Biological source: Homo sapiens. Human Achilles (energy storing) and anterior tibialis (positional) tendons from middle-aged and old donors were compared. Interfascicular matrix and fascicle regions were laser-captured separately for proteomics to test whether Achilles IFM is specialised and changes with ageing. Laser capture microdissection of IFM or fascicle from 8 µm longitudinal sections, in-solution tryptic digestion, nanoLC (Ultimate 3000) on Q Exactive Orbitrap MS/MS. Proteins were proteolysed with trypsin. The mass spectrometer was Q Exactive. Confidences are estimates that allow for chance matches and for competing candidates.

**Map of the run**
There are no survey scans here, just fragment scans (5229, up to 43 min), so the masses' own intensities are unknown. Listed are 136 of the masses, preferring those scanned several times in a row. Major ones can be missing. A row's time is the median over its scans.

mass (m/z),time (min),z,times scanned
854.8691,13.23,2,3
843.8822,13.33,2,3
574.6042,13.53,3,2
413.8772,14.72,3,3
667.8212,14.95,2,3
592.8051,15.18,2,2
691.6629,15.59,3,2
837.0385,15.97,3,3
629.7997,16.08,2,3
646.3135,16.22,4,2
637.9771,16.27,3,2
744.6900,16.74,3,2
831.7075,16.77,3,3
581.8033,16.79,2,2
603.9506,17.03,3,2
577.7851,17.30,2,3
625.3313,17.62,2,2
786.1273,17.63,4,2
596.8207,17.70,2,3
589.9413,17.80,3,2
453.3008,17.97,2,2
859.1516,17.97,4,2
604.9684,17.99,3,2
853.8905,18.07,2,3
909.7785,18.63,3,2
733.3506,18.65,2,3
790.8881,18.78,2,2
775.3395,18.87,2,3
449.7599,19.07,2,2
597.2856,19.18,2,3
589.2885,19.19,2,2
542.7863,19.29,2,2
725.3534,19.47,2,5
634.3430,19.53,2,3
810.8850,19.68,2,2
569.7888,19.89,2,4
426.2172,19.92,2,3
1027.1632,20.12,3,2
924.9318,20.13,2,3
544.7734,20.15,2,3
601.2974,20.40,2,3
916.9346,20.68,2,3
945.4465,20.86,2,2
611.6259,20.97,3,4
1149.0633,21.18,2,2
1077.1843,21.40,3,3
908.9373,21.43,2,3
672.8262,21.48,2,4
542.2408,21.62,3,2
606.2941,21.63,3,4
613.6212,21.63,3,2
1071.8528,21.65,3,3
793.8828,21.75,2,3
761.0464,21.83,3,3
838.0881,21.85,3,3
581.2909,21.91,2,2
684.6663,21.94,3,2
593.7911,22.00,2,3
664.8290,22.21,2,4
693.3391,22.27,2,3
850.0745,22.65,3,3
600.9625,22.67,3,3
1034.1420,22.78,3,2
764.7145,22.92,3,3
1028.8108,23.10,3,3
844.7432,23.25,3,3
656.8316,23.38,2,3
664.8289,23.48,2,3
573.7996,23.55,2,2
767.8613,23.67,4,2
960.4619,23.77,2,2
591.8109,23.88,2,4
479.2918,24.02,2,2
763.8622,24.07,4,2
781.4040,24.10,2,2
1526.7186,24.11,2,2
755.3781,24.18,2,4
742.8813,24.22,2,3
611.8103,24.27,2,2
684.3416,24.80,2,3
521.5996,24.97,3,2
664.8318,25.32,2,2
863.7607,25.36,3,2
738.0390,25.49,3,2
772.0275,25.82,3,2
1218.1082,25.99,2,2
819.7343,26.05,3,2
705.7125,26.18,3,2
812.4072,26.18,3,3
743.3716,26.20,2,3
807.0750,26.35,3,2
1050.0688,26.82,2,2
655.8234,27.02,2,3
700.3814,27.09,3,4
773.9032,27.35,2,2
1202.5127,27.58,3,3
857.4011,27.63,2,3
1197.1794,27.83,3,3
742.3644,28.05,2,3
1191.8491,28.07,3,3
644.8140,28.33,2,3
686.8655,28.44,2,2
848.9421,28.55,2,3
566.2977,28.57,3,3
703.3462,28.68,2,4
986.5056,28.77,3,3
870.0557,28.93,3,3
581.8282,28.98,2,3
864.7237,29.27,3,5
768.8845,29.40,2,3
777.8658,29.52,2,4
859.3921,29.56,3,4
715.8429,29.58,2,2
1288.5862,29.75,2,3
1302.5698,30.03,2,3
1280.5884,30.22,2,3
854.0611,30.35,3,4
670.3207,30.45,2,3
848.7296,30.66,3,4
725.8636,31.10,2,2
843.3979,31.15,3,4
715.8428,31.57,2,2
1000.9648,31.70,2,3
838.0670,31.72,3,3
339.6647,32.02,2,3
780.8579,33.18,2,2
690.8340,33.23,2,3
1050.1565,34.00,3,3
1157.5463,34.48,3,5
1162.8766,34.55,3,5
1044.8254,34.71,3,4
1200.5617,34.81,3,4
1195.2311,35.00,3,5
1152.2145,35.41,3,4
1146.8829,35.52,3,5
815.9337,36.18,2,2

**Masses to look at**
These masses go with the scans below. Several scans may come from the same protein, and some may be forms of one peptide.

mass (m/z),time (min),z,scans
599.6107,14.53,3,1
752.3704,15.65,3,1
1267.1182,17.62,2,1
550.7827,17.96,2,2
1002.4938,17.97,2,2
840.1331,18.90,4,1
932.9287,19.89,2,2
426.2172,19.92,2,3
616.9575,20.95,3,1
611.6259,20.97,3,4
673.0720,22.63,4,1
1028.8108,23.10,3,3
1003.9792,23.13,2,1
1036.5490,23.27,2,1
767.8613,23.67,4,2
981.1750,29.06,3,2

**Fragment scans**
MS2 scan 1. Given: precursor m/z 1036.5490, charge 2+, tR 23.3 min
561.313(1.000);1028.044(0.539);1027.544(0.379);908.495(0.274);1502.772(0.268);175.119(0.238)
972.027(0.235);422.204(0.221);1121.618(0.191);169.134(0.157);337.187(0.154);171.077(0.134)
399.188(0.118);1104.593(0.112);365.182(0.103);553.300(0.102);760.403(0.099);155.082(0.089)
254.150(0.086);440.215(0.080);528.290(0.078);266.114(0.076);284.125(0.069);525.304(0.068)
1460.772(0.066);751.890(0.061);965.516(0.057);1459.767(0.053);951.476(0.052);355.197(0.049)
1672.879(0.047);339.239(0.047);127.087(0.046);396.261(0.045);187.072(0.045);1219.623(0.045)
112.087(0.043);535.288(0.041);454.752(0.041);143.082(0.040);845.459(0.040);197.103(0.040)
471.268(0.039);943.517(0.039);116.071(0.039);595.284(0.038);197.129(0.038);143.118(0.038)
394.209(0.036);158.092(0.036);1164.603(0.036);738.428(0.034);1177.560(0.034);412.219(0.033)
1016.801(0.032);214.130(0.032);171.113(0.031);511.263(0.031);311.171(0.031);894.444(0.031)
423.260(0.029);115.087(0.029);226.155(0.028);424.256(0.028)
Candidates, best first: {"EGPVGLP[+15.9949]GIDGRP[+15.9949]GPIGPAGAR": "likely"}
Source protein: Collagen alpha-2(I) chain (COL1A2, P08123), if the peptide is right
Peaks accounted for:
561.313(1.000) <y12^2>;1028.044(0.539) <prec-NH3^2>;1027.544(0.379) <prec-H2O^2>;908.495(0.274) <y10>;1502.772(0.268) <y16-NH3>;175.119(0.238) <y1>
972.027(0.235) <y21^2>;422.204(0.221) <b5-H2O>;1121.618(0.191) <y12>;169.134(0.157) <internal PV-CO>;337.187(0.154) <?>;171.077(0.134) <internal P[+15.9949]G>
399.188(0.118) <internal P[+15.9949]GID>;1104.593(0.112) <y12-NH3>;365.182(0.103) <b4-H2O>;553.300(0.102) <b6>;760.403(0.099) <y16^2>;155.082(0.089) <internal GP>
254.150(0.086) <internal GPV>;440.215(0.080) <b5>;528.290(0.078) <y6>;266.114(0.076) <b3-H2O>;284.125(0.069) <b3>;525.304(0.068) <a6>
1460.772(0.066) <?>;751.890(0.061) <y16-NH3^2>;965.516(0.057) <?>;1459.767(0.053) <?>;951.476(0.052) <b10>;355.197(0.049) <?>
1672.879(0.047) <y18-NH3>;339.239(0.047) <?>;127.087(0.046) <internal GP-CO>;396.261(0.045) <?>;187.072(0.045) <b2>;1219.623(0.045) <y13-NH3>
112.087(0.043) <immonium R-NH3>;535.288(0.041) <b6-H2O>;454.752(0.041) <?>;143.082(0.040) <internal P[+15.9949]G-CO>;845.459(0.040) <y18^2>;197.103(0.040) <?>
471.268(0.039) <y5>;943.517(0.039) <y20^2>;116.071(0.039) <?>;595.284(0.038) <?>;197.129(0.038) <internal PV>;143.118(0.038) <internal GL-CO>
394.209(0.036) <?>;158.092(0.036) <y1-NH3>;1164.603(0.036) <b12>;738.428(0.034) <y8>;1177.560(0.034) <?>;412.219(0.033) <a5>
1016.801(0.032) <?>;214.130(0.032) <internal GR>;171.113(0.031) <internal GL>;511.263(0.031) <y6-NH3>;311.171(0.031) <internal GPVG>;894.444(0.031) <?>
423.260(0.029) <?>;115.087(0.029) <?>;226.155(0.028) <?>;424.256(0.028) <?>

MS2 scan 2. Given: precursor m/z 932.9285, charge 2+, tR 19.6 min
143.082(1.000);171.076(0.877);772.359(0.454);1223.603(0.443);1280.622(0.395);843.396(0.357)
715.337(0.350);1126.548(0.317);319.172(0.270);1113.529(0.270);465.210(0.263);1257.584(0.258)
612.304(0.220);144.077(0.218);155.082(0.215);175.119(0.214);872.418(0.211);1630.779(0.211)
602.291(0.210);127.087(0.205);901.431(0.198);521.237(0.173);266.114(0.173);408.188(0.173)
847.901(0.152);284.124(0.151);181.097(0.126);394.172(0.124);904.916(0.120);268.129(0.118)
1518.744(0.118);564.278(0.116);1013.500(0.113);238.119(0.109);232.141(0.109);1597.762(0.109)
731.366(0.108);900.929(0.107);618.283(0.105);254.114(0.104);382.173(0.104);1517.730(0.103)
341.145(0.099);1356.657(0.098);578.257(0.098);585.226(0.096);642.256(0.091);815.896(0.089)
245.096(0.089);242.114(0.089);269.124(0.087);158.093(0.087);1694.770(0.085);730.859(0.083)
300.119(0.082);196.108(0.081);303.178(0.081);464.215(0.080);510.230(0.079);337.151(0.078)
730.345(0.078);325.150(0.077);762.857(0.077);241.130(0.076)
Candidates, best first: none found

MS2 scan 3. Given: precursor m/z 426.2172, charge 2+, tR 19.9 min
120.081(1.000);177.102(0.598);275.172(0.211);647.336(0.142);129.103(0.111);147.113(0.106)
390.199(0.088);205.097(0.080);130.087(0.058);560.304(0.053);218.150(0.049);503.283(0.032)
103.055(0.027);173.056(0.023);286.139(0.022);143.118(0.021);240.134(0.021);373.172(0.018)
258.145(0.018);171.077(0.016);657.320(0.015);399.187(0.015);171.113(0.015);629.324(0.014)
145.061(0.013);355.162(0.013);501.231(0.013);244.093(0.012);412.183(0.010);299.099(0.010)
Candidates, best first: {"GFSGLDGAK": "possible", "GFSGIDGAK": "possible"}
Mass alone cannot separate the I and L versions.
Source protein: Collagen alpha-1(I) chain (COL1A1, P02452)
Peaks accounted for, assuming the first:
120.081(1.000) <immonium F>;177.102(0.598) <a2>;275.172(0.211) <y3>;647.336(0.142) <y7>;129.103(0.111) <y1-H2O>;147.113(0.106) <y1>
390.199(0.088) <y4>;205.097(0.080) <b2>;130.087(0.058) <y1-NH3>;560.304(0.053) <y6>;218.150(0.049) <y2>;503.283(0.032) <y5>
103.055(0.027) <?>;173.056(0.023) <internal DG>;286.139(0.022) <internal GLD>;143.118(0.021) <internal GL-CO>;240.134(0.021) <?>;373.172(0.018) <y4-NH3>
258.145(0.018) <y3-NH3>;171.077(0.016) <?>;657.320(0.015) <?>;399.187(0.015) <?>;171.113(0.015) <internal GL>;629.324(0.014) <y7-H2O>
145.061(0.013) <internal SG>;355.162(0.013) <?>;501.231(0.013) <?>;244.093(0.012) <internal DGA>;412.183(0.010) <?>;299.099(0.010) <?>

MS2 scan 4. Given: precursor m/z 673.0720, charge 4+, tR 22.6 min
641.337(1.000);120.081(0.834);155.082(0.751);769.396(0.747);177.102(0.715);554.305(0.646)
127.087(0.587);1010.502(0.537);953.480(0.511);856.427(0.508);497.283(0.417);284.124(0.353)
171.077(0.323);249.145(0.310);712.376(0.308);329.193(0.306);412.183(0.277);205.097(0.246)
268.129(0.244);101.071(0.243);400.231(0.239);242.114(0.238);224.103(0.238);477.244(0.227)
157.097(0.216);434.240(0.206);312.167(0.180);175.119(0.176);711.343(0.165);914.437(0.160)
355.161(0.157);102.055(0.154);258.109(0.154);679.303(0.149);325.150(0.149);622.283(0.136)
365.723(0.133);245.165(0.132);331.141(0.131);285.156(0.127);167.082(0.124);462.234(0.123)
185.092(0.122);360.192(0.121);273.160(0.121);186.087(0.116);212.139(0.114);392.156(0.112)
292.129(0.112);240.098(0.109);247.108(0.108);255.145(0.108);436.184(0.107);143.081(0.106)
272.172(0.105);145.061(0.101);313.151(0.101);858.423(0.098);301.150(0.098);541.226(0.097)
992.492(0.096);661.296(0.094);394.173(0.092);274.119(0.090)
Candidates, best first: {"GFSGLQGPP[+15.9949]GPP[+15.9949]GSPGEQGPSGASGPAGPR": "possible", "GFSGLQGPP[+15.9949]GPPGSP[+15.9949]GEQGPSGASGPAGPR": "unlikely"}
The fragments leave the site open.
Source protein: Collagen alpha-1(I) chain (COL1A1, P02452), if the peptide is right
Peaks accounted for, assuming the first:
641.337(1.000) <y7>;120.081(0.834) <immonium F>;155.082(0.751) <internal GP>;769.396(0.747) <y9>;177.102(0.715) <a2>;554.305(0.646) <y6>
127.087(0.587) <internal GP-CO>;1010.502(0.537) <y12>;953.480(0.511) <y11>;856.427(0.508) <y10>;497.283(0.417) <y5>;284.124(0.353) <internal PGE>
171.077(0.323) <internal P[+15.9949]G>;249.145(0.310) <y5^2>;712.376(0.308) <y8>;329.193(0.306) <y3>;412.183(0.277) <internal PGEQ>;205.097(0.246) <b2>
268.129(0.244) <internal GPP[+15.9949]>;101.071(0.243) <immonium Q>;400.231(0.239) <y4>;242.114(0.238) <internal GSP>;224.103(0.238) <internal GSP-H2O>;477.244(0.227) <y11^2>
157.097(0.216) <internal SP-CO>;434.240(0.206) <a5>;312.167(0.180) <y3-NH3>;175.119(0.176) <y1>;711.343(0.165) <y16^2>;914.437(0.160) <b10>
355.161(0.157) <internal PP[+15.9949]GS>;102.055(0.154) <immonium E>;258.109(0.154) <internal EQ>;679.303(0.149) <?>;325.150(0.149) <internal GPP[+15.9949]G>;622.283(0.136) <?>
365.723(0.133) <?>;245.165(0.132) <?>;331.141(0.131) <b4-H2O>;285.156(0.127) <?>;167.082(0.124) <internal SP-H2O>;462.234(0.123) <b5>
185.092(0.122) <internal SP>;360.192(0.121) <?>;273.160(0.121) <?>;186.087(0.116) <internal QG>;212.139(0.114) <?>;392.156(0.112) <?>
292.129(0.112) <b3>;240.098(0.109) <internal EQ-H2O>;247.108(0.108) <?>;255.145(0.108) <y2-NH3>;436.184(0.107) <?>;143.081(0.106) <internal P[+15.9949]G-CO>
272.172(0.105) <y2>;145.061(0.101) <internal SG>;313.151(0.101) <internal PSGA>;858.423(0.098) <?>;301.150(0.098) <?>;541.226(0.097) <internal P[+15.9949]GSPGE>
992.492(0.096) <y12-H2O>;661.296(0.094) <?>;394.173(0.092) <?>;274.119(0.090) <b3-H2O>

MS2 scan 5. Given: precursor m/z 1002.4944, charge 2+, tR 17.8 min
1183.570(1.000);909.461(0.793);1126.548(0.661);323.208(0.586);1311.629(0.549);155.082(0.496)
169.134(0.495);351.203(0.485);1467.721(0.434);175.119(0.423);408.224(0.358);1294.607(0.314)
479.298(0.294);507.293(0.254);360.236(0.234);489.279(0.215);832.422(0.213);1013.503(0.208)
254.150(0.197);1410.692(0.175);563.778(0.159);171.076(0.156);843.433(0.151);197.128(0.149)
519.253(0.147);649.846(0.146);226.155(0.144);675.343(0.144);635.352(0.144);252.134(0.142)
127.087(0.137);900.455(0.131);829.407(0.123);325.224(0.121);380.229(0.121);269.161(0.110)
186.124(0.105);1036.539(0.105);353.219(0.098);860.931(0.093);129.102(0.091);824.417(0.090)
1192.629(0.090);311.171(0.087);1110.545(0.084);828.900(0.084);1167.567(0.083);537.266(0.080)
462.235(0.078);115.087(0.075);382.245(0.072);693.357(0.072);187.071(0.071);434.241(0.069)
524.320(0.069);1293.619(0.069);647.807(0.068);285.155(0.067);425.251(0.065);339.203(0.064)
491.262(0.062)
Candidates, best first: {"GEPGPVGVQGP[+15.9949]P[+15.9949]GPAGEEGKR": "likely"}
Source protein: Collagen alpha-1(I) chain (COL1A1, P02452), if the peptide is right
Peaks accounted for:
1183.570(1.000) <y12>;909.461(0.793) <y19^2>;1126.548(0.661) <y11>;323.208(0.586) <?>;1311.629(0.549) <y13>;155.082(0.496) <internal PG>
169.134(0.495) <internal PV-CO>;351.203(0.485) <internal PGPV>;1467.721(0.434) <y15>;175.119(0.423) <y1>;408.224(0.358) <internal PGPVG>;1294.607(0.314) <y13-NH3>
479.298(0.294) <?>;507.293(0.254) <internal PGPVGV>;360.236(0.234) <y3>;489.279(0.215) <y4>;832.422(0.213) <y17^2>;1013.503(0.208) <y10>
254.150(0.197) <internal GPV>;1410.692(0.175) <y14>;563.778(0.159) <y11^2>;171.076(0.156) <internal GP[+15.9949]>;843.433(0.151) <y8>;197.128(0.149) <internal PV>
519.253(0.147) <b6-H2O>;649.846(0.146) <?>;226.155(0.144) <?>;675.343(0.144) <y6>;635.352(0.144) <?>;252.134(0.142) <internal PGP>
127.087(0.137) <internal PG-CO>;900.455(0.131) <y9>;829.407(0.123) <?>;325.224(0.121) <?>;380.229(0.121) <?>;269.161(0.110) <?>
186.124(0.105) <internal GK>;1036.539(0.105) <?>;353.219(0.098) <internal PVGV>;860.931(0.093) <y18^2>;129.102(0.091) <?>;824.417(0.090) <?>
1192.629(0.090) <?>;311.171(0.087) <internal GPVG>;1110.545(0.084) <?>;828.900(0.084) <?>;1167.567(0.083) <?>;537.266(0.080) <b6>
462.235(0.078) <?>;115.087(0.075) <?>;382.245(0.072) <?>;693.357(0.072) <b8>;187.071(0.071) <b2>;434.241(0.069) <?>
524.320(0.069) <?>;1293.619(0.069) <y13-H2O>;647.807(0.068) <y13-NH3^2>;285.155(0.067) <internal GVQ>;425.251(0.065) <?>;339.203(0.064) <?>
491.262(0.062) <?>

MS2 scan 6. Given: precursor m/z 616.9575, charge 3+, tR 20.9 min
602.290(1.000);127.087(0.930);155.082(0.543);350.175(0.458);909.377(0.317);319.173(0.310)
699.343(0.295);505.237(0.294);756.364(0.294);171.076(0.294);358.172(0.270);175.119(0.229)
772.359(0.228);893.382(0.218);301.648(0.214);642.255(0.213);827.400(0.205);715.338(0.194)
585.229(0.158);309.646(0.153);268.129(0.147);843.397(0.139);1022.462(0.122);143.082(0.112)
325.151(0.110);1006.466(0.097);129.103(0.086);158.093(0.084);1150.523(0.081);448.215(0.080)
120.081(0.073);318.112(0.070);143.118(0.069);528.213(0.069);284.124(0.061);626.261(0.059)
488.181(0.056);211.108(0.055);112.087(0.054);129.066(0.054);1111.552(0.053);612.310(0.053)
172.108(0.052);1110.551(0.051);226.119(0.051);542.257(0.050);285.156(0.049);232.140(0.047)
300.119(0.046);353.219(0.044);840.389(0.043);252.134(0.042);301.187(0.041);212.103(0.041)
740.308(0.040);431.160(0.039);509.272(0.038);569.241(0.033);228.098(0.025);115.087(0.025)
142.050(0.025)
Candidates, best first: {"GPP[+15.9949]GPM[+15.9949]GP[+15.9949]P[+15.9949]GLAGPPGESGR": "unlikely", "GPP[+15.9949]GP[+15.9949]MGP[+15.9949]P[+15.9949]GLAGPPGESGR": "unlikely", "GP[+15.9949]P[+15.9949]GPMGP[+15.9949]P[+15.9949]GLAGPPGESGR": "unlikely"}
The fragments leave the site open.
Source protein: Collagen alpha-1(I) chain (COL1A1, P02452), if the peptide is right
Peaks accounted for, assuming the first:
602.290(1.000) <y6>;127.087(0.930) <a2>;155.082(0.543) <b2>;350.175(0.458) <y7^2>;909.377(0.317) <b10>;319.173(0.310) <y3>
699.343(0.295) <y7>;505.237(0.294) <y5>;756.364(0.294) <y8>;171.076(0.294) <internal P[+15.9949]G>;358.172(0.270) <?>;175.119(0.229) <y1>
772.359(0.228) <?>;893.382(0.218) <?>;301.648(0.214) <y6^2>;642.255(0.213) <?>;827.400(0.205) <y9>;715.338(0.194) <?>
585.229(0.158) <?>;309.646(0.153) <?>;268.129(0.147) <b3>;843.397(0.139) <?>;1022.462(0.122) <b11>;143.082(0.112) <internal P[+15.9949]G-CO>
325.151(0.110) <b4>;1006.466(0.097) <?>;129.103(0.086) <?>;158.093(0.084) <y1-NH3>;1150.523(0.081) <b13>;448.215(0.080) <y4>
120.081(0.073) <?>;318.112(0.070) <internal M[+15.9949]GP[+15.9949]>;143.118(0.069) <?>;528.213(0.069) <internal PM[+15.9949]GP[+15.9949]P[+15.9949]>;284.124(0.061) <internal GP[+15.9949]P[+15.9949]>;626.261(0.059) <b7>
488.181(0.056) <?>;211.108(0.055) <internal PP[+15.9949]>;112.087(0.054) <immonium R-NH3>;129.066(0.054) <internal AG>;1111.552(0.053) <y12 iso1>;612.310(0.053) <y13^2>
172.108(0.052) <?>;1110.551(0.051) <y12>;226.119(0.051) <internal AGP>;542.257(0.050) <?>;285.156(0.049) <?>;232.140(0.047) <y2>
300.119(0.046) <?>;353.219(0.044) <?>;840.389(0.043) <?>;252.134(0.042) <internal GPP>;301.187(0.041) <?>;212.103(0.041) <?>
740.308(0.040) <?>;431.160(0.039) <internal M[+15.9949]GP[+15.9949]P[+15.9949]>;509.272(0.038) <internal P[+15.9949]GLAGP>;569.241(0.033) <b6>;228.098(0.025) <?>;115.087(0.025) <?>
142.050(0.025) <?>

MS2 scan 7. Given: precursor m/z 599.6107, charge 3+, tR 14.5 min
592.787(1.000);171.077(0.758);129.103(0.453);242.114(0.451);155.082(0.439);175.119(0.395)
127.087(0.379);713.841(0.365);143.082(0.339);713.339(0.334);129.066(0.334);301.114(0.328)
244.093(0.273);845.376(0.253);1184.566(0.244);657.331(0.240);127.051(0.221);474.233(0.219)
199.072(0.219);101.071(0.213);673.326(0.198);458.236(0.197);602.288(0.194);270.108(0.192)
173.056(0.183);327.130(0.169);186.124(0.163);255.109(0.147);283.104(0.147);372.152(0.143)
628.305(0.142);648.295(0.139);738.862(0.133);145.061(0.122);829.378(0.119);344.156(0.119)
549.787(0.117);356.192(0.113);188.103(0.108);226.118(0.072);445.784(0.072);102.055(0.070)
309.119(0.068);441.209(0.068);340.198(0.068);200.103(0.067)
Candidates, best first: {"GDAGAP[+15.9949]GAPGGKGDAGAP[+15.9949]GER": "likely", "GDAGAP[+15.9949]GAP[+15.9949]GGKGDAGAPGER": "unlikely"}
The fragments leave the site open.
Source protein: Collagen alpha-1(III) chain (COL3A1, P02461), if the peptide is right
Peaks accounted for, assuming the first:
592.787(1.000) <y13^2>;171.077(0.758) <internal P[+15.9949]G>;129.103(0.453) <?>;242.114(0.451) <internal GAP[+15.9949]>;155.082(0.439) <internal PG>;175.119(0.395) <y1>
127.087(0.379) <internal PG-CO>;713.841(0.365) <y16^2 iso1>;143.082(0.339) <internal P[+15.9949]G-CO>;713.339(0.334) <y16^2>;129.066(0.334) <internal AG>;301.114(0.328) <b4>
244.093(0.273) <b3>;845.376(0.253) <y9>;1184.566(0.244) <y13>;657.331(0.240) <?>;127.051(0.221) <?>;474.233(0.219) <y4>
199.072(0.219) <?>;101.071(0.213) <internal AG-CO>;673.326(0.198) <y7>;458.236(0.197) <?>;602.288(0.194) <y6>;270.108(0.192) <?>
173.056(0.183) <b2>;327.130(0.169) <?>;186.124(0.163) <internal GK>;255.109(0.147) <?>;283.104(0.147) <b4-H2O>;372.152(0.143) <b5>
628.305(0.142) <y14^2>;648.295(0.139) <?>;738.862(0.133) <?>;145.061(0.122) <a2>;829.378(0.119) <?>;344.156(0.119) <y3-NH3>
549.787(0.117) <?>;356.192(0.113) <?>;188.103(0.108) <?>;226.118(0.072) <internal GAP>;445.784(0.072) <?>;102.055(0.070) <immonium E>
309.119(0.068) <?>;441.209(0.068) <?>;340.198(0.068) <internal PGGK>;200.103(0.067) <internal AGA>

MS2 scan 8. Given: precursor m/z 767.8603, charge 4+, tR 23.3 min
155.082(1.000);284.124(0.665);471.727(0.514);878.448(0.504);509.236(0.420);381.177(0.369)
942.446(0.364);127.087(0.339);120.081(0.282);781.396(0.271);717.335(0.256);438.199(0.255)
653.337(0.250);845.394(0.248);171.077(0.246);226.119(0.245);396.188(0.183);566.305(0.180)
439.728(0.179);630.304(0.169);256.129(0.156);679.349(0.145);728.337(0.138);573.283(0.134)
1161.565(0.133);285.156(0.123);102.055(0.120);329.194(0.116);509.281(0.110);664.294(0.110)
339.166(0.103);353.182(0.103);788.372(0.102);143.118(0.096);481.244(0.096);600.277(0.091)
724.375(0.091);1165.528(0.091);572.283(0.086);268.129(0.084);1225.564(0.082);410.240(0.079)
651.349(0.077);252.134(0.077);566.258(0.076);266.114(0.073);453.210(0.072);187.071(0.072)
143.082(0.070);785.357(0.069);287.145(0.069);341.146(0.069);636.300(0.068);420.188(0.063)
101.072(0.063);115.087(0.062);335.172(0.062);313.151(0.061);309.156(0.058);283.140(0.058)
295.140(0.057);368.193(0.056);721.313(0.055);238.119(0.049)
Candidates, best first: {"GLP[+15.9949]GPP[+15.9949]GAP[+15.9949]GPQGFQGPPGEPGEPGASGPM[+15.9949]GPR": "unlikely", "GLP[+15.9949]GPP[+15.9949]GAPGPQGFQGPP[+15.9949]GEPGEPGASGP[+15.9949]MGPR": "unlikely", "GLP[+15.9949]GPP[+15.9949]GAP[+15.9949]GPQGFQGPPGEPGEPGASGP[+15.9949]MGPR": "unlikely"}
The fragments leave the site open.
Source protein: Collagen alpha-1(I) chain (COL1A1, P02452), if the peptide is right
Peaks accounted for, assuming the first:
155.082(1.000) <?>;284.124(0.665) <internal PGE>;471.727(0.514) <y10^2>;878.448(0.504) <y10-CH4SO>;509.236(0.420) <internal P[+15.9949]GPP[+15.9949]GA>;381.177(0.369) <internal P[+15.9949]GPP[+15.9949]>
942.446(0.364) <y10>;127.087(0.339) <?>;120.081(0.282) <immonium F>;781.396(0.271) <y9-CH4SO>;717.335(0.256) <y7>;438.199(0.255) <internal P[+15.9949]GPP[+15.9949]G>
653.337(0.250) <y7-CH4SO>;845.394(0.248) <y9>;171.077(0.246) <?>;226.119(0.245) <internal PGA>;396.188(0.183) <internal P[+15.9949]GPQ>;566.305(0.180) <y6-CH4SO>
439.728(0.179) <y10-CH4SO^2>;630.304(0.169) <y6>;256.129(0.156) <?>;679.349(0.145) <b8>;728.337(0.138) <?>;573.283(0.134) <y5>
1161.565(0.133) <y13-CH4SO>;285.156(0.123) <?>;102.055(0.120) <immonium E>;329.194(0.116) <y3>;509.281(0.110) <y5-CH4SO>;664.294(0.110) <?>
339.166(0.103) <internal PP[+15.9949]GA>;353.182(0.103) <?>;788.372(0.102) <y8>;143.118(0.096) <a2>;481.244(0.096) <?>;600.277(0.091) <internal P[+15.9949]GPQGF>
724.375(0.091) <y8-CH4SO>;1165.528(0.091) <?>;572.283(0.086) <?>;268.129(0.084) <internal P[+15.9949]GP>;1225.564(0.082) <y13>;410.240(0.079) <?>
651.349(0.077) <a8>;252.134(0.077) <internal GPP>;566.258(0.076) <?>;266.114(0.073) <internal PGE-H2O>;453.210(0.072) <internal P[+15.9949]GPQG>;187.071(0.072) <?>
143.082(0.070) <?>;785.357(0.069) <?>;287.145(0.069) <y5^2>;341.146(0.069) <internal GEPG>;636.300(0.068) <?>;420.188(0.063) <?>
101.072(0.063) <immonium Q>;115.087(0.062) <?>;335.172(0.062) <?>;313.151(0.061) <internal PGAS>;309.156(0.058) <internal GPPG>;283.140(0.058) <internal GPQ>
295.140(0.057) <?>;368.193(0.056) <?>;721.313(0.055) <?>;238.119(0.049) <?>

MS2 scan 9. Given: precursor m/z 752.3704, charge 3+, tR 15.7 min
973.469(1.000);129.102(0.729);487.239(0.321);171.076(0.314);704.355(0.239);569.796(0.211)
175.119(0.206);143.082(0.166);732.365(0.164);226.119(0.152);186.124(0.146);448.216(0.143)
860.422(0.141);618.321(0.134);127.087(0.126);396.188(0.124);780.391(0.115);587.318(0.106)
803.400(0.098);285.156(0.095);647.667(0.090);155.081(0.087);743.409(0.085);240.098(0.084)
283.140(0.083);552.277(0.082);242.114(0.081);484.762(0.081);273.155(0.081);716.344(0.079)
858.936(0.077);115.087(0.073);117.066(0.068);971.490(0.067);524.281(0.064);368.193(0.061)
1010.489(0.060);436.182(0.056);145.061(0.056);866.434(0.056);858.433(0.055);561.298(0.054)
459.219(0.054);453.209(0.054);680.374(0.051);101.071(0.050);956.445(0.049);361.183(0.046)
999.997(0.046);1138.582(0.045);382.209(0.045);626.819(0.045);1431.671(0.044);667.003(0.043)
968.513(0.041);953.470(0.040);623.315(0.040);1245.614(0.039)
Candidates, best first: {"GSP[+15.9949]GPQGVKGESGKP[+15.9949]GANGLSGER": "likely"}
Source protein: Collagen alpha-1(III) chain (COL3A1, P02461), if the peptide is right
Peaks accounted for:
973.469(1.000) <y10>;129.102(0.729) <?>;487.239(0.321) <y10^2>;171.076(0.314) <internal P[+15.9949]G>;704.355(0.239) <y22^3>;569.796(0.211) <?>
175.119(0.206) <y1>;143.082(0.166) <internal P[+15.9949]G-CO>;732.365(0.164) <y7>;226.119(0.152) <internal PQ>;186.124(0.146) <internal KG>;448.216(0.143) <y4>
860.422(0.141) <y9>;618.321(0.134) <y6>;127.087(0.126) <internal GP-CO>;396.188(0.124) <internal P[+15.9949]GPQ>;780.391(0.115) <y16^2>;587.318(0.106) <?>
803.400(0.098) <y8>;285.156(0.095) <internal QGV>;647.667(0.090) <?>;155.081(0.087) <internal GP>;743.409(0.085) <?>;240.098(0.084) <b3-H2O>
283.140(0.083) <internal GPQ>;552.277(0.082) <internal P[+15.9949]GPQGV>;242.114(0.081) <internal P[+15.9949]GA>;484.762(0.081) <?>;273.155(0.081) <internal SGK>;716.344(0.079) <y15^2>
858.936(0.077) <y18^2 iso1>;115.087(0.073) <?>;117.066(0.068) <a2>;971.490(0.067) <?>;524.281(0.064) <?>;368.193(0.061) <?>
1010.489(0.060) <b11>;436.182(0.056) <?>;145.061(0.056) <b2>;866.434(0.056) <?>;858.433(0.055) <y18^2>;561.298(0.054) <y5>
459.219(0.054) <?>;453.209(0.054) <internal P[+15.9949]GPQG>;680.374(0.051) <?>;101.071(0.050) <immonium Q>;956.445(0.049) <y10-NH3>;361.183(0.046) <y3>
999.997(0.046) <?>;1138.582(0.045) <?>;382.209(0.045) <internal PQGV>;626.819(0.045) <?>;1431.671(0.044) <y15>;667.003(0.043) <?>
968.513(0.041) <?>;953.470(0.040) <?>;623.315(0.040) <y13^2>;1245.614(0.039) <y13>

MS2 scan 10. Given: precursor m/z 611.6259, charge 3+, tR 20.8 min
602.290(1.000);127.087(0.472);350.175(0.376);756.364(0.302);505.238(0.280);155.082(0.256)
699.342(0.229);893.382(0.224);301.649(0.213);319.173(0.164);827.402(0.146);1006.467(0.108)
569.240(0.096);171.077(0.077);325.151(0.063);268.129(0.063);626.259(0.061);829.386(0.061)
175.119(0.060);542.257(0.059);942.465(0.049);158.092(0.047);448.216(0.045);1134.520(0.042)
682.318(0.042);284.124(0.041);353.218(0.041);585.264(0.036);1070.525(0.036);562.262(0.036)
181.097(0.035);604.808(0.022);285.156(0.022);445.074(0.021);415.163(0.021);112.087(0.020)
Candidates, best first: {"GPP[+15.9949]GPM[+15.9949]GPP[+15.9949]GLAGPPGESGR": "unlikely", "GPP[+15.9949]GP[+15.9949]MGPP[+15.9949]GLAGPPGESGR": "unlikely"}
The fragments leave the site open.
Source protein: Collagen alpha-1(I) chain (COL1A1, P02452), if the peptide is right
Peaks accounted for, assuming the first:
602.290(1.000) <y6>;127.087(0.472) <a2>;350.175(0.376) <y7^2>;756.364(0.302) <y8>;505.238(0.280) <y5>;155.082(0.256) <b2>
699.342(0.229) <y7>;893.382(0.224) <b10>;301.649(0.213) <y6^2>;319.173(0.164) <y3>;827.402(0.146) <y9>;1006.467(0.108) <b11>
569.240(0.096) <b6>;171.077(0.077) <internal P[+15.9949]G>;325.151(0.063) <b4>;268.129(0.063) <b3>;626.259(0.061) <b7>;829.386(0.061) <b10-CH4SO>
175.119(0.060) <y1>;542.257(0.059) <?>;942.465(0.049) <b11-CH4SO>;158.092(0.047) <y1-NH3>;448.216(0.045) <y4>;1134.520(0.042) <b13>
682.318(0.042) <y7-NH3>;284.124(0.041) <internal PGE>;353.218(0.041) <?>;585.264(0.036) <y6-NH3>;1070.525(0.036) <b13-CH4SO>;562.262(0.036) <b7-CH4SO>
181.097(0.035) <?>;604.808(0.022) <?>;285.156(0.022) <?>;445.074(0.021) <?>;415.163(0.021) <internal P[+15.9949]GPM[+15.9949]>;112.087(0.020) <immonium R-NH3>

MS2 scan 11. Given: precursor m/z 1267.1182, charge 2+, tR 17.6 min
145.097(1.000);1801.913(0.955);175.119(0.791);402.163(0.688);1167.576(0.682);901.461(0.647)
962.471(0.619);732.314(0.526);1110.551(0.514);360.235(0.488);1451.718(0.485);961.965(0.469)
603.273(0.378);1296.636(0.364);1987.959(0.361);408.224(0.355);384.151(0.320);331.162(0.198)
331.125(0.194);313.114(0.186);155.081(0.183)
Candidates, best first: no peptide assigned

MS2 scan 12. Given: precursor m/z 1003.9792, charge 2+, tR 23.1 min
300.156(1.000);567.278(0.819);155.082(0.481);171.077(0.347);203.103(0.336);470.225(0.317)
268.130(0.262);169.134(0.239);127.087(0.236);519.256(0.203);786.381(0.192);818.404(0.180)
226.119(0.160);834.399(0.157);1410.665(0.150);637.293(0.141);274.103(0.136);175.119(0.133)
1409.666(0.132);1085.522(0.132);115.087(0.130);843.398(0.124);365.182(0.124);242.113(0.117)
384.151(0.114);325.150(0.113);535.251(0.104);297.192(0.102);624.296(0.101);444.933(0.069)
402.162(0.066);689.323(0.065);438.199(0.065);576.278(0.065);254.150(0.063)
Candidates, best first: unassigned

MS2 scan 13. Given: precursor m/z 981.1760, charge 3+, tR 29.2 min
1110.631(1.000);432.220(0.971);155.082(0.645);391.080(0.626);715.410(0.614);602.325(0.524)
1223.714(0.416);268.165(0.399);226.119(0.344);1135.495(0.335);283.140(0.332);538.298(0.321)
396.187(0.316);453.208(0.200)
Candidates, best first: {"GPSGEAGTAGPP[+15.9949]GTP[+15.9949]GPQGLLGAPGILGLP[+15.9949]GSR": "unlikely"}
Source protein: Collagen alpha-2(I) chain (COL1A2, P08123), if the peptide is right
Peaks accounted for:
1110.631(1.000) <y12>;432.220(0.971) <y4>;155.082(0.645) <b2>;391.080(0.626) <?>;715.410(0.614) <y7>;602.325(0.524) <y6>
1223.714(0.416) <y13>;268.165(0.399) <internal PGI>;226.119(0.344) <internal PQ>;1135.495(0.335) <b14-H2O>;283.140(0.332) <internal GPQ>;538.298(0.321) <?>
396.187(0.316) <internal P[+15.9949]GPQ>;453.208(0.200) <internal P[+15.9949]GPQG>

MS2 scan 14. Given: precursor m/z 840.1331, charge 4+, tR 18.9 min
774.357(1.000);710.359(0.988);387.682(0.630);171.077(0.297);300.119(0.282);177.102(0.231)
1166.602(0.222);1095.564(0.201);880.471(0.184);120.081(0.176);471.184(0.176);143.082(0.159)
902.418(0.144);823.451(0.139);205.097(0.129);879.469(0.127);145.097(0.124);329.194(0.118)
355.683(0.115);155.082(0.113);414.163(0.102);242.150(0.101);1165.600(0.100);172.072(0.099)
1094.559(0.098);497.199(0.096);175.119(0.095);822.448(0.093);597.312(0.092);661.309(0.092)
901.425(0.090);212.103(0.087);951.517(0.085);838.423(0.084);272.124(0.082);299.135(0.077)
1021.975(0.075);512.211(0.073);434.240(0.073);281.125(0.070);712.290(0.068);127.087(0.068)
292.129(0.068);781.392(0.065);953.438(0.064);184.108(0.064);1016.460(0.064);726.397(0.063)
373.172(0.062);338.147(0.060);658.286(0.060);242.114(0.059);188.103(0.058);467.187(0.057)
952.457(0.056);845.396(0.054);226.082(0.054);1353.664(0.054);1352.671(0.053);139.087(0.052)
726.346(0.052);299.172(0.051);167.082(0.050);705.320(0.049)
Candidates, best first: {"GFSGLDGAKGDAGP[+15.9949]AGPKGEP[+15.9949]GSP[+15.9949]GENGAP[+15.9949]GQM[+15.9949]GPR": "unlikely", "GFSGLDGAKGDAGPAGP[+15.9949]KGEP[+15.9949]GSP[+15.9949]GENGAP[+15.9949]GQM[+15.9949]GPR": "unlikely", "GFSGLDGAKGDAGP[+15.9949]AGP[+15.9949]KGEPGSP[+15.9949]GENGAP[+15.9949]GQM[+15.9949]GPR": "unlikely", "GFSGIDGAKGDAGP[+15.9949]AGP[+15.9949]KGEPGSP[+15.9949]GENGAP[+15.9949]GQM[+15.9949]GPR": "unlikely"}
Source protein: Collagen alpha-1(I) chain (COL1A1, P02452), if the peptide is right
Peaks accounted for, assuming the first:
774.357(1.000) <y7>;710.359(0.988) <y7-CH4SO>;387.682(0.630) <y7^2>;171.077(0.297) <?>;300.119(0.282) <internal GEP[+15.9949]>;177.102(0.231) <a2>
1166.602(0.222) <?>;1095.564(0.201) <?>;880.471(0.184) <?>;120.081(0.176) <immonium F>;471.184(0.176) <internal P[+15.9949]GENG>;143.082(0.159) <?>
902.418(0.144) <y9>;823.451(0.139) <?>;205.097(0.129) <b2>;879.469(0.127) <?>;145.097(0.124) <?>;329.194(0.118) <y3>
355.683(0.115) <y7-CH4SO^2>;155.082(0.113) <?>;414.163(0.102) <internal P[+15.9949]GEN>;242.150(0.101) <?>;1165.600(0.100) <?>;172.072(0.099) <?>
1094.559(0.098) <?>;497.199(0.096) <?>;175.119(0.095) <y1>;822.448(0.093) <?>;597.312(0.092) <y6-CH4SO>;661.309(0.092) <y6>
901.425(0.090) <?>;212.103(0.087) <?>;951.517(0.085) <?>;838.423(0.084) <y9-CH4SO>;272.124(0.082) <?>;299.135(0.077) <internal P[+15.9949]GQ>
1021.975(0.075) <b23^2>;512.211(0.073) <?>;434.240(0.073) <?>;281.125(0.070) <?>;712.290(0.068) <?>;127.087(0.068) <?>
292.129(0.068) <b3>;781.392(0.065) <y8-CH4SO>;953.438(0.064) <?>;184.108(0.064) <?>;1016.460(0.064) <y10>;726.397(0.063) <?>
373.172(0.062) <internal SGLD>;338.147(0.060) <?>;658.286(0.060) <y13^2>;242.114(0.059) <internal AGP[+15.9949]>;188.103(0.058) <?>;467.187(0.057) <?>
952.457(0.056) <y10-CH4SO>;845.396(0.054) <y8>;226.082(0.054) <?>;1353.664(0.054) <?>;1352.671(0.053) <?>;139.087(0.052) <?>
726.346(0.052) <?>;299.172(0.051) <?>;167.082(0.050) <?>;705.320(0.049) <b8>

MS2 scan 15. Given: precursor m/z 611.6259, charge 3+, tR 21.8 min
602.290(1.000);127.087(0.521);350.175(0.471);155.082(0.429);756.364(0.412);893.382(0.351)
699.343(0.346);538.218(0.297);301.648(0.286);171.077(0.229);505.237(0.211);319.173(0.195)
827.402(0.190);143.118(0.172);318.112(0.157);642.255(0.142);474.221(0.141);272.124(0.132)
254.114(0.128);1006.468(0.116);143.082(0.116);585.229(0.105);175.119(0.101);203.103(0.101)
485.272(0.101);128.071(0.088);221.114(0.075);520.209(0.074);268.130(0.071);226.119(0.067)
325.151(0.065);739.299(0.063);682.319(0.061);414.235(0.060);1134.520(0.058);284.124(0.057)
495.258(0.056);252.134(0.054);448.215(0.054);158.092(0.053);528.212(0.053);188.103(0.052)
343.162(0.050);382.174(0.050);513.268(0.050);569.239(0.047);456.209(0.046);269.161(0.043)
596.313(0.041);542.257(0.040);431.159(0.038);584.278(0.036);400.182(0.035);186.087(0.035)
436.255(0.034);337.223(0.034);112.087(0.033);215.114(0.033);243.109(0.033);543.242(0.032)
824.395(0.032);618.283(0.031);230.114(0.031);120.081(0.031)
Candidates, best first: {"GPP[+15.9949]GP[+15.9949]M[+15.9949]GPPGLAGPPGESGR": "unlikely", "GPP[+15.9949]GP[+15.9949]M[+15.9949]GPPGIAGPPGESGR": "unlikely", "GP[+15.9949]P[+15.9949]GPM[+15.9949]GPPGLAGPPGESGR": "unlikely"}
Source protein: Collagen alpha-1(I) chain (COL1A1, P02452), if the peptide is right
Peaks accounted for, assuming the first:
602.290(1.000) <y6>;127.087(0.521) <a2>;350.175(0.471) <y7^2>;155.082(0.429) <b2>;756.364(0.412) <y8>;893.382(0.351) <b10>
699.343(0.346) <y7>;538.218(0.297) <?>;301.648(0.286) <y6^2>;171.077(0.229) <internal P[+15.9949]G>;505.237(0.211) <y5>;319.173(0.195) <y3>
827.402(0.190) <y9>;143.118(0.172) <?>;318.112(0.157) <internal GP[+15.9949]M[+15.9949]>;642.255(0.142) <b7>;474.221(0.141) <?>;272.124(0.132) <?>
254.114(0.128) <?>;1006.468(0.116) <b11>;143.082(0.116) <internal P[+15.9949]G-CO>;585.229(0.105) <b6>;175.119(0.101) <y1>;203.103(0.101) <?>
485.272(0.101) <?>;128.071(0.088) <?>;221.114(0.075) <?>;520.209(0.074) <?>;268.130(0.071) <b3>;226.119(0.067) <internal AGP>
325.151(0.065) <b4>;739.299(0.063) <?>;682.319(0.061) <y7-NH3>;414.235(0.060) <?>;1134.520(0.058) <b13>;284.124(0.057) <internal P[+15.9949]GP[+15.9949]>
495.258(0.056) <?>;252.134(0.054) <internal GPP>;448.215(0.054) <y4>;158.092(0.053) <y1-NH3>;528.212(0.053) <internal PP[+15.9949]GP[+15.9949]M[+15.9949]>;188.103(0.052) <?>
343.162(0.050) <?>;382.174(0.050) <?>;513.268(0.050) <?>;569.239(0.047) <internal P[+15.9949]M[+15.9949]GPPG>;456.209(0.046) <?>;269.161(0.043) <?>
596.313(0.041) <y13^2>;542.257(0.040) <?>;431.159(0.038) <internal P[+15.9949]GP[+15.9949]M[+15.9949]>;584.278(0.036) <y6-H2O>;400.182(0.035) <?>;186.087(0.035) <?>
436.255(0.034) <internal PPGLA>;337.223(0.034) <?>;112.087(0.033) <immonium R-NH3>;215.114(0.033) <y2-NH3>;243.109(0.033) <?>;543.242(0.032) <?>
824.395(0.032) <?>;618.283(0.031) <?>;230.114(0.031) <?>;120.081(0.031) <?>

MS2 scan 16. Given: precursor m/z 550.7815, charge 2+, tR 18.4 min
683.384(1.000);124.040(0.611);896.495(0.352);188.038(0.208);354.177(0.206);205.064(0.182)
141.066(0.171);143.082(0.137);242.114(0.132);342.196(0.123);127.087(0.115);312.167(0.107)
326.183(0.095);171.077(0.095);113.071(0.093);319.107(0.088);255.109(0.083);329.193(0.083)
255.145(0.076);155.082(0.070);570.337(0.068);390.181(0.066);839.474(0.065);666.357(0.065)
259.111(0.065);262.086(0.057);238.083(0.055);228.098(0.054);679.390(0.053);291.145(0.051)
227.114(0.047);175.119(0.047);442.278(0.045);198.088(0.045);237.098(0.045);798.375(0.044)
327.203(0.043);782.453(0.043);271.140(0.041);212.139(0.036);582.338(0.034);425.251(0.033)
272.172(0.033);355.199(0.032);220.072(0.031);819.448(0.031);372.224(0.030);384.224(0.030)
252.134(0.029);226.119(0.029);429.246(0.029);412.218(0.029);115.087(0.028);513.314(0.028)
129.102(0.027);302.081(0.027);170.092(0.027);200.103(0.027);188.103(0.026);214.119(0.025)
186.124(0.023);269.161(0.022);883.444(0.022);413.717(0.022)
Candidates, best first: unidentified

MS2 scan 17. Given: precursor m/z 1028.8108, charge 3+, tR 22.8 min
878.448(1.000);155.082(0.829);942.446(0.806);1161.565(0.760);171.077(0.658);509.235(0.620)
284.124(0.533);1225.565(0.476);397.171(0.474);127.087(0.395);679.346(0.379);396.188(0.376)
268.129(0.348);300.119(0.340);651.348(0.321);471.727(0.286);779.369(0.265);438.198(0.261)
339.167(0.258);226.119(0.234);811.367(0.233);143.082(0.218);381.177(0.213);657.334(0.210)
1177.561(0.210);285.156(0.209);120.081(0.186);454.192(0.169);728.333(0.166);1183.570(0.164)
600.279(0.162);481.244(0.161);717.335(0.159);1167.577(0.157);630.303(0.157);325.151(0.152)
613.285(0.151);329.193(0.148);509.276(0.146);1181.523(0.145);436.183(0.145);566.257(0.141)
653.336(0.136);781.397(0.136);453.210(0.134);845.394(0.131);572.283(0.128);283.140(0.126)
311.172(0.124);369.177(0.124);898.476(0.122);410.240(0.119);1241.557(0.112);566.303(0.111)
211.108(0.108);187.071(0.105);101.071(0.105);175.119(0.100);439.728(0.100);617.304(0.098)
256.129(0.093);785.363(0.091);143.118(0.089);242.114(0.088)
Candidates, best first: {"GLP[+15.9949]GPP[+15.9949]GAP[+15.9949]GPQGFQGPP[+15.9949]GEPGEPGASGPM[+15.9949]GPR": "unlikely", "GLP[+15.9949]GPP[+15.9949]GAP[+15.9949]GPQGFQGPP[+15.9949]GEPGEPGASGP[+15.9949]MGPR": "unlikely"}
The fragments leave the site open.
Source protein: Collagen alpha-1(I) chain (COL1A1, P02452), if the peptide is right
Peaks accounted for, assuming the first:
878.448(1.000) <y10-CH4SO>;155.082(0.829) <?>;942.446(0.806) <y10>;1161.565(0.760) <y13-CH4SO>;171.077(0.658) <?>;509.235(0.620) <internal P[+15.9949]GPP[+15.9949]GA>
284.124(0.533) <internal GEP>;1225.565(0.476) <y13>;397.171(0.474) <internal PP[+15.9949]GE>;127.087(0.395) <?>;679.346(0.379) <b8>;396.188(0.376) <internal P[+15.9949]GPQ>
268.129(0.348) <internal P[+15.9949]GP>;300.119(0.340) <internal P[+15.9949]GE>;651.348(0.321) <a8>;471.727(0.286) <y10^2>;779.369(0.265) <y17-CH4SO^2>;438.198(0.261) <internal P[+15.9949]GPP[+15.9949]G>
339.167(0.258) <internal PP[+15.9949]GA>;226.119(0.234) <internal PGA>;811.367(0.233) <y17^2>;143.082(0.218) <?>;381.177(0.213) <internal P[+15.9949]GPP[+15.9949]>;657.334(0.210) <?>
1177.561(0.210) <?>;285.156(0.209) <?>;120.081(0.186) <immonium F>;454.192(0.169) <internal P[+15.9949]GEPG>;728.333(0.166) <?>;1183.570(0.164) <?>
600.279(0.162) <internal P[+15.9949]GPQGF>;481.244(0.161) <?>;717.335(0.159) <y7>;1167.577(0.157) <?>;630.303(0.157) <y6>;325.151(0.152) <internal GPP[+15.9949]G>
613.285(0.151) <y13^2>;329.193(0.148) <y3>;509.276(0.146) <?>;1181.523(0.145) <?>;436.183(0.145) <?>;566.257(0.141) <?>
653.336(0.136) <y7-CH4SO>;781.397(0.136) <y9-CH4SO>;453.210(0.134) <internal P[+15.9949]GPQG>;845.394(0.131) <y9>;572.283(0.128) <?>;283.140(0.126) <internal GPQ>
311.172(0.124) <?>;369.177(0.124) <?>;898.476(0.122) <?>;410.240(0.119) <?>;1241.557(0.112) <?>;566.303(0.111) <y6-CH4SO>
211.108(0.108) <?>;187.071(0.105) <?>;101.071(0.105) <immonium Q>;175.119(0.100) <y1>;439.728(0.100) <y10-CH4SO^2>;617.304(0.098) <?>
256.129(0.093) <?>;785.363(0.091) <?>;143.118(0.089) <a2>;242.114(0.088) <internal P[+15.9949]GA>

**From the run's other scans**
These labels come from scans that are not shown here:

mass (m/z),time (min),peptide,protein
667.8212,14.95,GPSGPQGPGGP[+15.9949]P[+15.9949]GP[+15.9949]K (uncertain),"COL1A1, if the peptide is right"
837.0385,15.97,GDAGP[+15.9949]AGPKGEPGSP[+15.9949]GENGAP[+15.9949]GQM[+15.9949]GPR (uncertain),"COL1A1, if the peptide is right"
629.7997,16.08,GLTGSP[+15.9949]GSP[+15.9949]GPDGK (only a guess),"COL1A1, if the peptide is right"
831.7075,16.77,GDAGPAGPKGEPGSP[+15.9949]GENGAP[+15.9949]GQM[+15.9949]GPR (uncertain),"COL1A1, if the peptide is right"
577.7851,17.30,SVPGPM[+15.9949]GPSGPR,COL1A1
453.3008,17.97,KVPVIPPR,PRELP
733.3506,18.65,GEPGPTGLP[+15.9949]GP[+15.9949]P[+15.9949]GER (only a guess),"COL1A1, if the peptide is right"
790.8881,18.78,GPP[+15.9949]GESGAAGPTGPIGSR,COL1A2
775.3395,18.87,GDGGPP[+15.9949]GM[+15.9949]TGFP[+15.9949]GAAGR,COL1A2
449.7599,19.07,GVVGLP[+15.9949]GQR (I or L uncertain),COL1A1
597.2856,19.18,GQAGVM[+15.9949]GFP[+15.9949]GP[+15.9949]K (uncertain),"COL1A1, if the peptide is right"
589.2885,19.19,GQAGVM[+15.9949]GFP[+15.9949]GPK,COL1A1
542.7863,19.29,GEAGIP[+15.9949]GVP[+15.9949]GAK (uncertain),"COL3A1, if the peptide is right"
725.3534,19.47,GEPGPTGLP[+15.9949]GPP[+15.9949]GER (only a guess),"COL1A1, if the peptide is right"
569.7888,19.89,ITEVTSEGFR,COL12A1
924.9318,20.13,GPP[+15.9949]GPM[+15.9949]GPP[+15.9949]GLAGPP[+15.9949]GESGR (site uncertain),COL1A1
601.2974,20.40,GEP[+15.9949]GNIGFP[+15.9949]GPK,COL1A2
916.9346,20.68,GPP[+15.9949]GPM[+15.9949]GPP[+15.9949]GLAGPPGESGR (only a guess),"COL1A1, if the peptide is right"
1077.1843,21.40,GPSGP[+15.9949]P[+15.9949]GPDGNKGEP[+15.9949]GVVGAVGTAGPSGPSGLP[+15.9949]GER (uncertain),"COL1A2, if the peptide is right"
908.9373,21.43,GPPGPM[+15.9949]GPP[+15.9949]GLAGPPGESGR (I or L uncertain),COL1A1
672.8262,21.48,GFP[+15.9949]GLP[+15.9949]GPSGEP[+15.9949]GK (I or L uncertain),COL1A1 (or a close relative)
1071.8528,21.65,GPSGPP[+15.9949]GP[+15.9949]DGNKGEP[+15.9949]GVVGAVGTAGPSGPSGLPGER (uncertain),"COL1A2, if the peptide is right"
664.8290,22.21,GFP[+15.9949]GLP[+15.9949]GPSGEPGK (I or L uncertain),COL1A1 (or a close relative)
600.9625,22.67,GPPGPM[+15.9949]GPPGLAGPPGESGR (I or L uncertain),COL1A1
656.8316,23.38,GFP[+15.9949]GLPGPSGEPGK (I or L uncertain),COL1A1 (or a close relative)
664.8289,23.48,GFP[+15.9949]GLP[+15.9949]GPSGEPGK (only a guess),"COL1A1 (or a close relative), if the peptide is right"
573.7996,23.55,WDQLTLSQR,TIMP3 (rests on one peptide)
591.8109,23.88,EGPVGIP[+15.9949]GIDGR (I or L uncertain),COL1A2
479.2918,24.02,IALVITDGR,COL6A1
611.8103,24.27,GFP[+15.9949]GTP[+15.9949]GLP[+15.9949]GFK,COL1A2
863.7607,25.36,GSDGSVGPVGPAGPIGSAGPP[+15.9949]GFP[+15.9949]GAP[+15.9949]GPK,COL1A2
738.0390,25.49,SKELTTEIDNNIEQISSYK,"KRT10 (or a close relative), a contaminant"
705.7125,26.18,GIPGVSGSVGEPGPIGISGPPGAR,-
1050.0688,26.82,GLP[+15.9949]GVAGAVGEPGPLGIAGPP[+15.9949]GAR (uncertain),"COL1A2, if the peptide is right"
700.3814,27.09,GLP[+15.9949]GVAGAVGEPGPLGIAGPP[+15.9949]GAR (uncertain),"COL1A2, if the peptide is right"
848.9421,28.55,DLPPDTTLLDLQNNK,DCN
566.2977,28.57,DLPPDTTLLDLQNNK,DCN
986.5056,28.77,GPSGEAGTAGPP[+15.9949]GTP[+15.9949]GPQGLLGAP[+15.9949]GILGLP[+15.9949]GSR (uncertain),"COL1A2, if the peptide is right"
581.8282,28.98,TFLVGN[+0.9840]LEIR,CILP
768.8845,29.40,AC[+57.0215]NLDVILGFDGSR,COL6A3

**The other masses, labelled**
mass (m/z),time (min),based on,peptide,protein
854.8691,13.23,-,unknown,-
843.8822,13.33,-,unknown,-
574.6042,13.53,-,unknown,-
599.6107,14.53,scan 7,GDAGAP[+15.9949]GAPGGKGDAGAP[+15.9949]GER (uncertain),"COL3A1, if the peptide is right"
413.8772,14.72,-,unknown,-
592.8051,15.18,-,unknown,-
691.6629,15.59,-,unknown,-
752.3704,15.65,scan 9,GSP[+15.9949]GPQGVKGESGKP[+15.9949]GANGLSGER (uncertain),"COL3A1, if the peptide is right"
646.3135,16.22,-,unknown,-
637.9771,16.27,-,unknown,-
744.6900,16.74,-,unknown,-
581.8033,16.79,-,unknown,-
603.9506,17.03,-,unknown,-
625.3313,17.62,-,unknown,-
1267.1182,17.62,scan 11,unknown,-
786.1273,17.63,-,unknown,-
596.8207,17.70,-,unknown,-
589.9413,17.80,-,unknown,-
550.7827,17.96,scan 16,unknown,-
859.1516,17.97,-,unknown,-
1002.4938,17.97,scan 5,GEPGPVGVQGP[+15.9949]P[+15.9949]GPAGEEGKR (uncertain),"COL1A1, if the peptide is right"
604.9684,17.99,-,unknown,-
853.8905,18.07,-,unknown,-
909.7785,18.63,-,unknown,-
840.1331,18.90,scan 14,GFSGLDGAKGDAGP[+15.9949]AGPKGEP[+15.9949]GSP[+15.9949]GENGAP[+15.9949]GQM[+15.9949]GPR (only a guess),"COL1A1, if the peptide is right"
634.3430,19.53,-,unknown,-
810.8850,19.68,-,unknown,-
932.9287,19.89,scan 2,unknown,-
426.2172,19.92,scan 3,GFSGLDGAK (I or L uncertain),COL1A1
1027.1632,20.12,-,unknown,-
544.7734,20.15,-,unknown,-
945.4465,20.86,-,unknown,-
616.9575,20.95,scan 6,GPP[+15.9949]GPM[+15.9949]GP[+15.9949]P[+15.9949]GLAGPPGESGR (only a guess),"COL1A1, if the peptide is right"
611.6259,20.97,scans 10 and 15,GPP[+15.9949]GPM[+15.9949]GPP[+15.9949]GLAGPPGESGR (only a guess),"COL1A1, if the peptide is right"
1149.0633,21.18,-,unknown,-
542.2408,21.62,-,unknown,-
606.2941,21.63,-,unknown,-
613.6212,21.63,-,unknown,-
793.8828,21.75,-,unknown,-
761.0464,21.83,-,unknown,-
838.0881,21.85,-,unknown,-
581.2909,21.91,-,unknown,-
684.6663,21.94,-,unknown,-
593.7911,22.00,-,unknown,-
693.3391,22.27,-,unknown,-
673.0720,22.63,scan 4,GFSGLQGPP[+15.9949]GPP[+15.9949]GSPGEQGPSGASGPAGPR (uncertain),"COL1A1, if the peptide is right"
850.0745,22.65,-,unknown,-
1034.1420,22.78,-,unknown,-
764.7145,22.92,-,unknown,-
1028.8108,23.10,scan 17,GLP[+15.9949]GPP[+15.9949]GAP[+15.9949]GPQGFQGPP[+15.9949]GEPGEPGASGPM[+15.9949]GPR (only a guess),"COL1A1, if the peptide is right"
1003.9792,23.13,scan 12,unknown,-
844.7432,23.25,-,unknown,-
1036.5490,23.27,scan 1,EGPVGLP[+15.9949]GIDGRP[+15.9949]GPIGPAGAR (uncertain),"COL1A2, if the peptide is right"
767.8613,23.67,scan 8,GLP[+15.9949]GPP[+15.9949]GAP[+15.9949]GPQGFQGPPGEPGEPGASGPM[+15.9949]GPR (only a guess),"COL1A1, if the peptide is right"
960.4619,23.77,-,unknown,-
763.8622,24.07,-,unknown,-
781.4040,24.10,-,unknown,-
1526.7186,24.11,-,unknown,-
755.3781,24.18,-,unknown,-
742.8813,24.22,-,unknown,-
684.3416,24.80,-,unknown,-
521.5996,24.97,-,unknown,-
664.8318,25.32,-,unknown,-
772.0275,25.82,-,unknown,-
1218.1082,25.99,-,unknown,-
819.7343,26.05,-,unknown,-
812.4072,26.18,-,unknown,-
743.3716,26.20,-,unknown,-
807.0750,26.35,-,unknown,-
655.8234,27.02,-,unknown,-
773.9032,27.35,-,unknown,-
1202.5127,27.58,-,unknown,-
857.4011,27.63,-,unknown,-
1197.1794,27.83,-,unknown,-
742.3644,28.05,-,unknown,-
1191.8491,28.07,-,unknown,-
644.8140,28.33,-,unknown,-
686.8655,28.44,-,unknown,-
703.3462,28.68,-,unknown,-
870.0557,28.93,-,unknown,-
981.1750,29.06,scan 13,GPSGEAGTAGPP[+15.9949]GTP[+15.9949]GPQGLLGAPGILGLP[+15.9949]GSR (only a guess),"COL1A2, if the peptide is right"
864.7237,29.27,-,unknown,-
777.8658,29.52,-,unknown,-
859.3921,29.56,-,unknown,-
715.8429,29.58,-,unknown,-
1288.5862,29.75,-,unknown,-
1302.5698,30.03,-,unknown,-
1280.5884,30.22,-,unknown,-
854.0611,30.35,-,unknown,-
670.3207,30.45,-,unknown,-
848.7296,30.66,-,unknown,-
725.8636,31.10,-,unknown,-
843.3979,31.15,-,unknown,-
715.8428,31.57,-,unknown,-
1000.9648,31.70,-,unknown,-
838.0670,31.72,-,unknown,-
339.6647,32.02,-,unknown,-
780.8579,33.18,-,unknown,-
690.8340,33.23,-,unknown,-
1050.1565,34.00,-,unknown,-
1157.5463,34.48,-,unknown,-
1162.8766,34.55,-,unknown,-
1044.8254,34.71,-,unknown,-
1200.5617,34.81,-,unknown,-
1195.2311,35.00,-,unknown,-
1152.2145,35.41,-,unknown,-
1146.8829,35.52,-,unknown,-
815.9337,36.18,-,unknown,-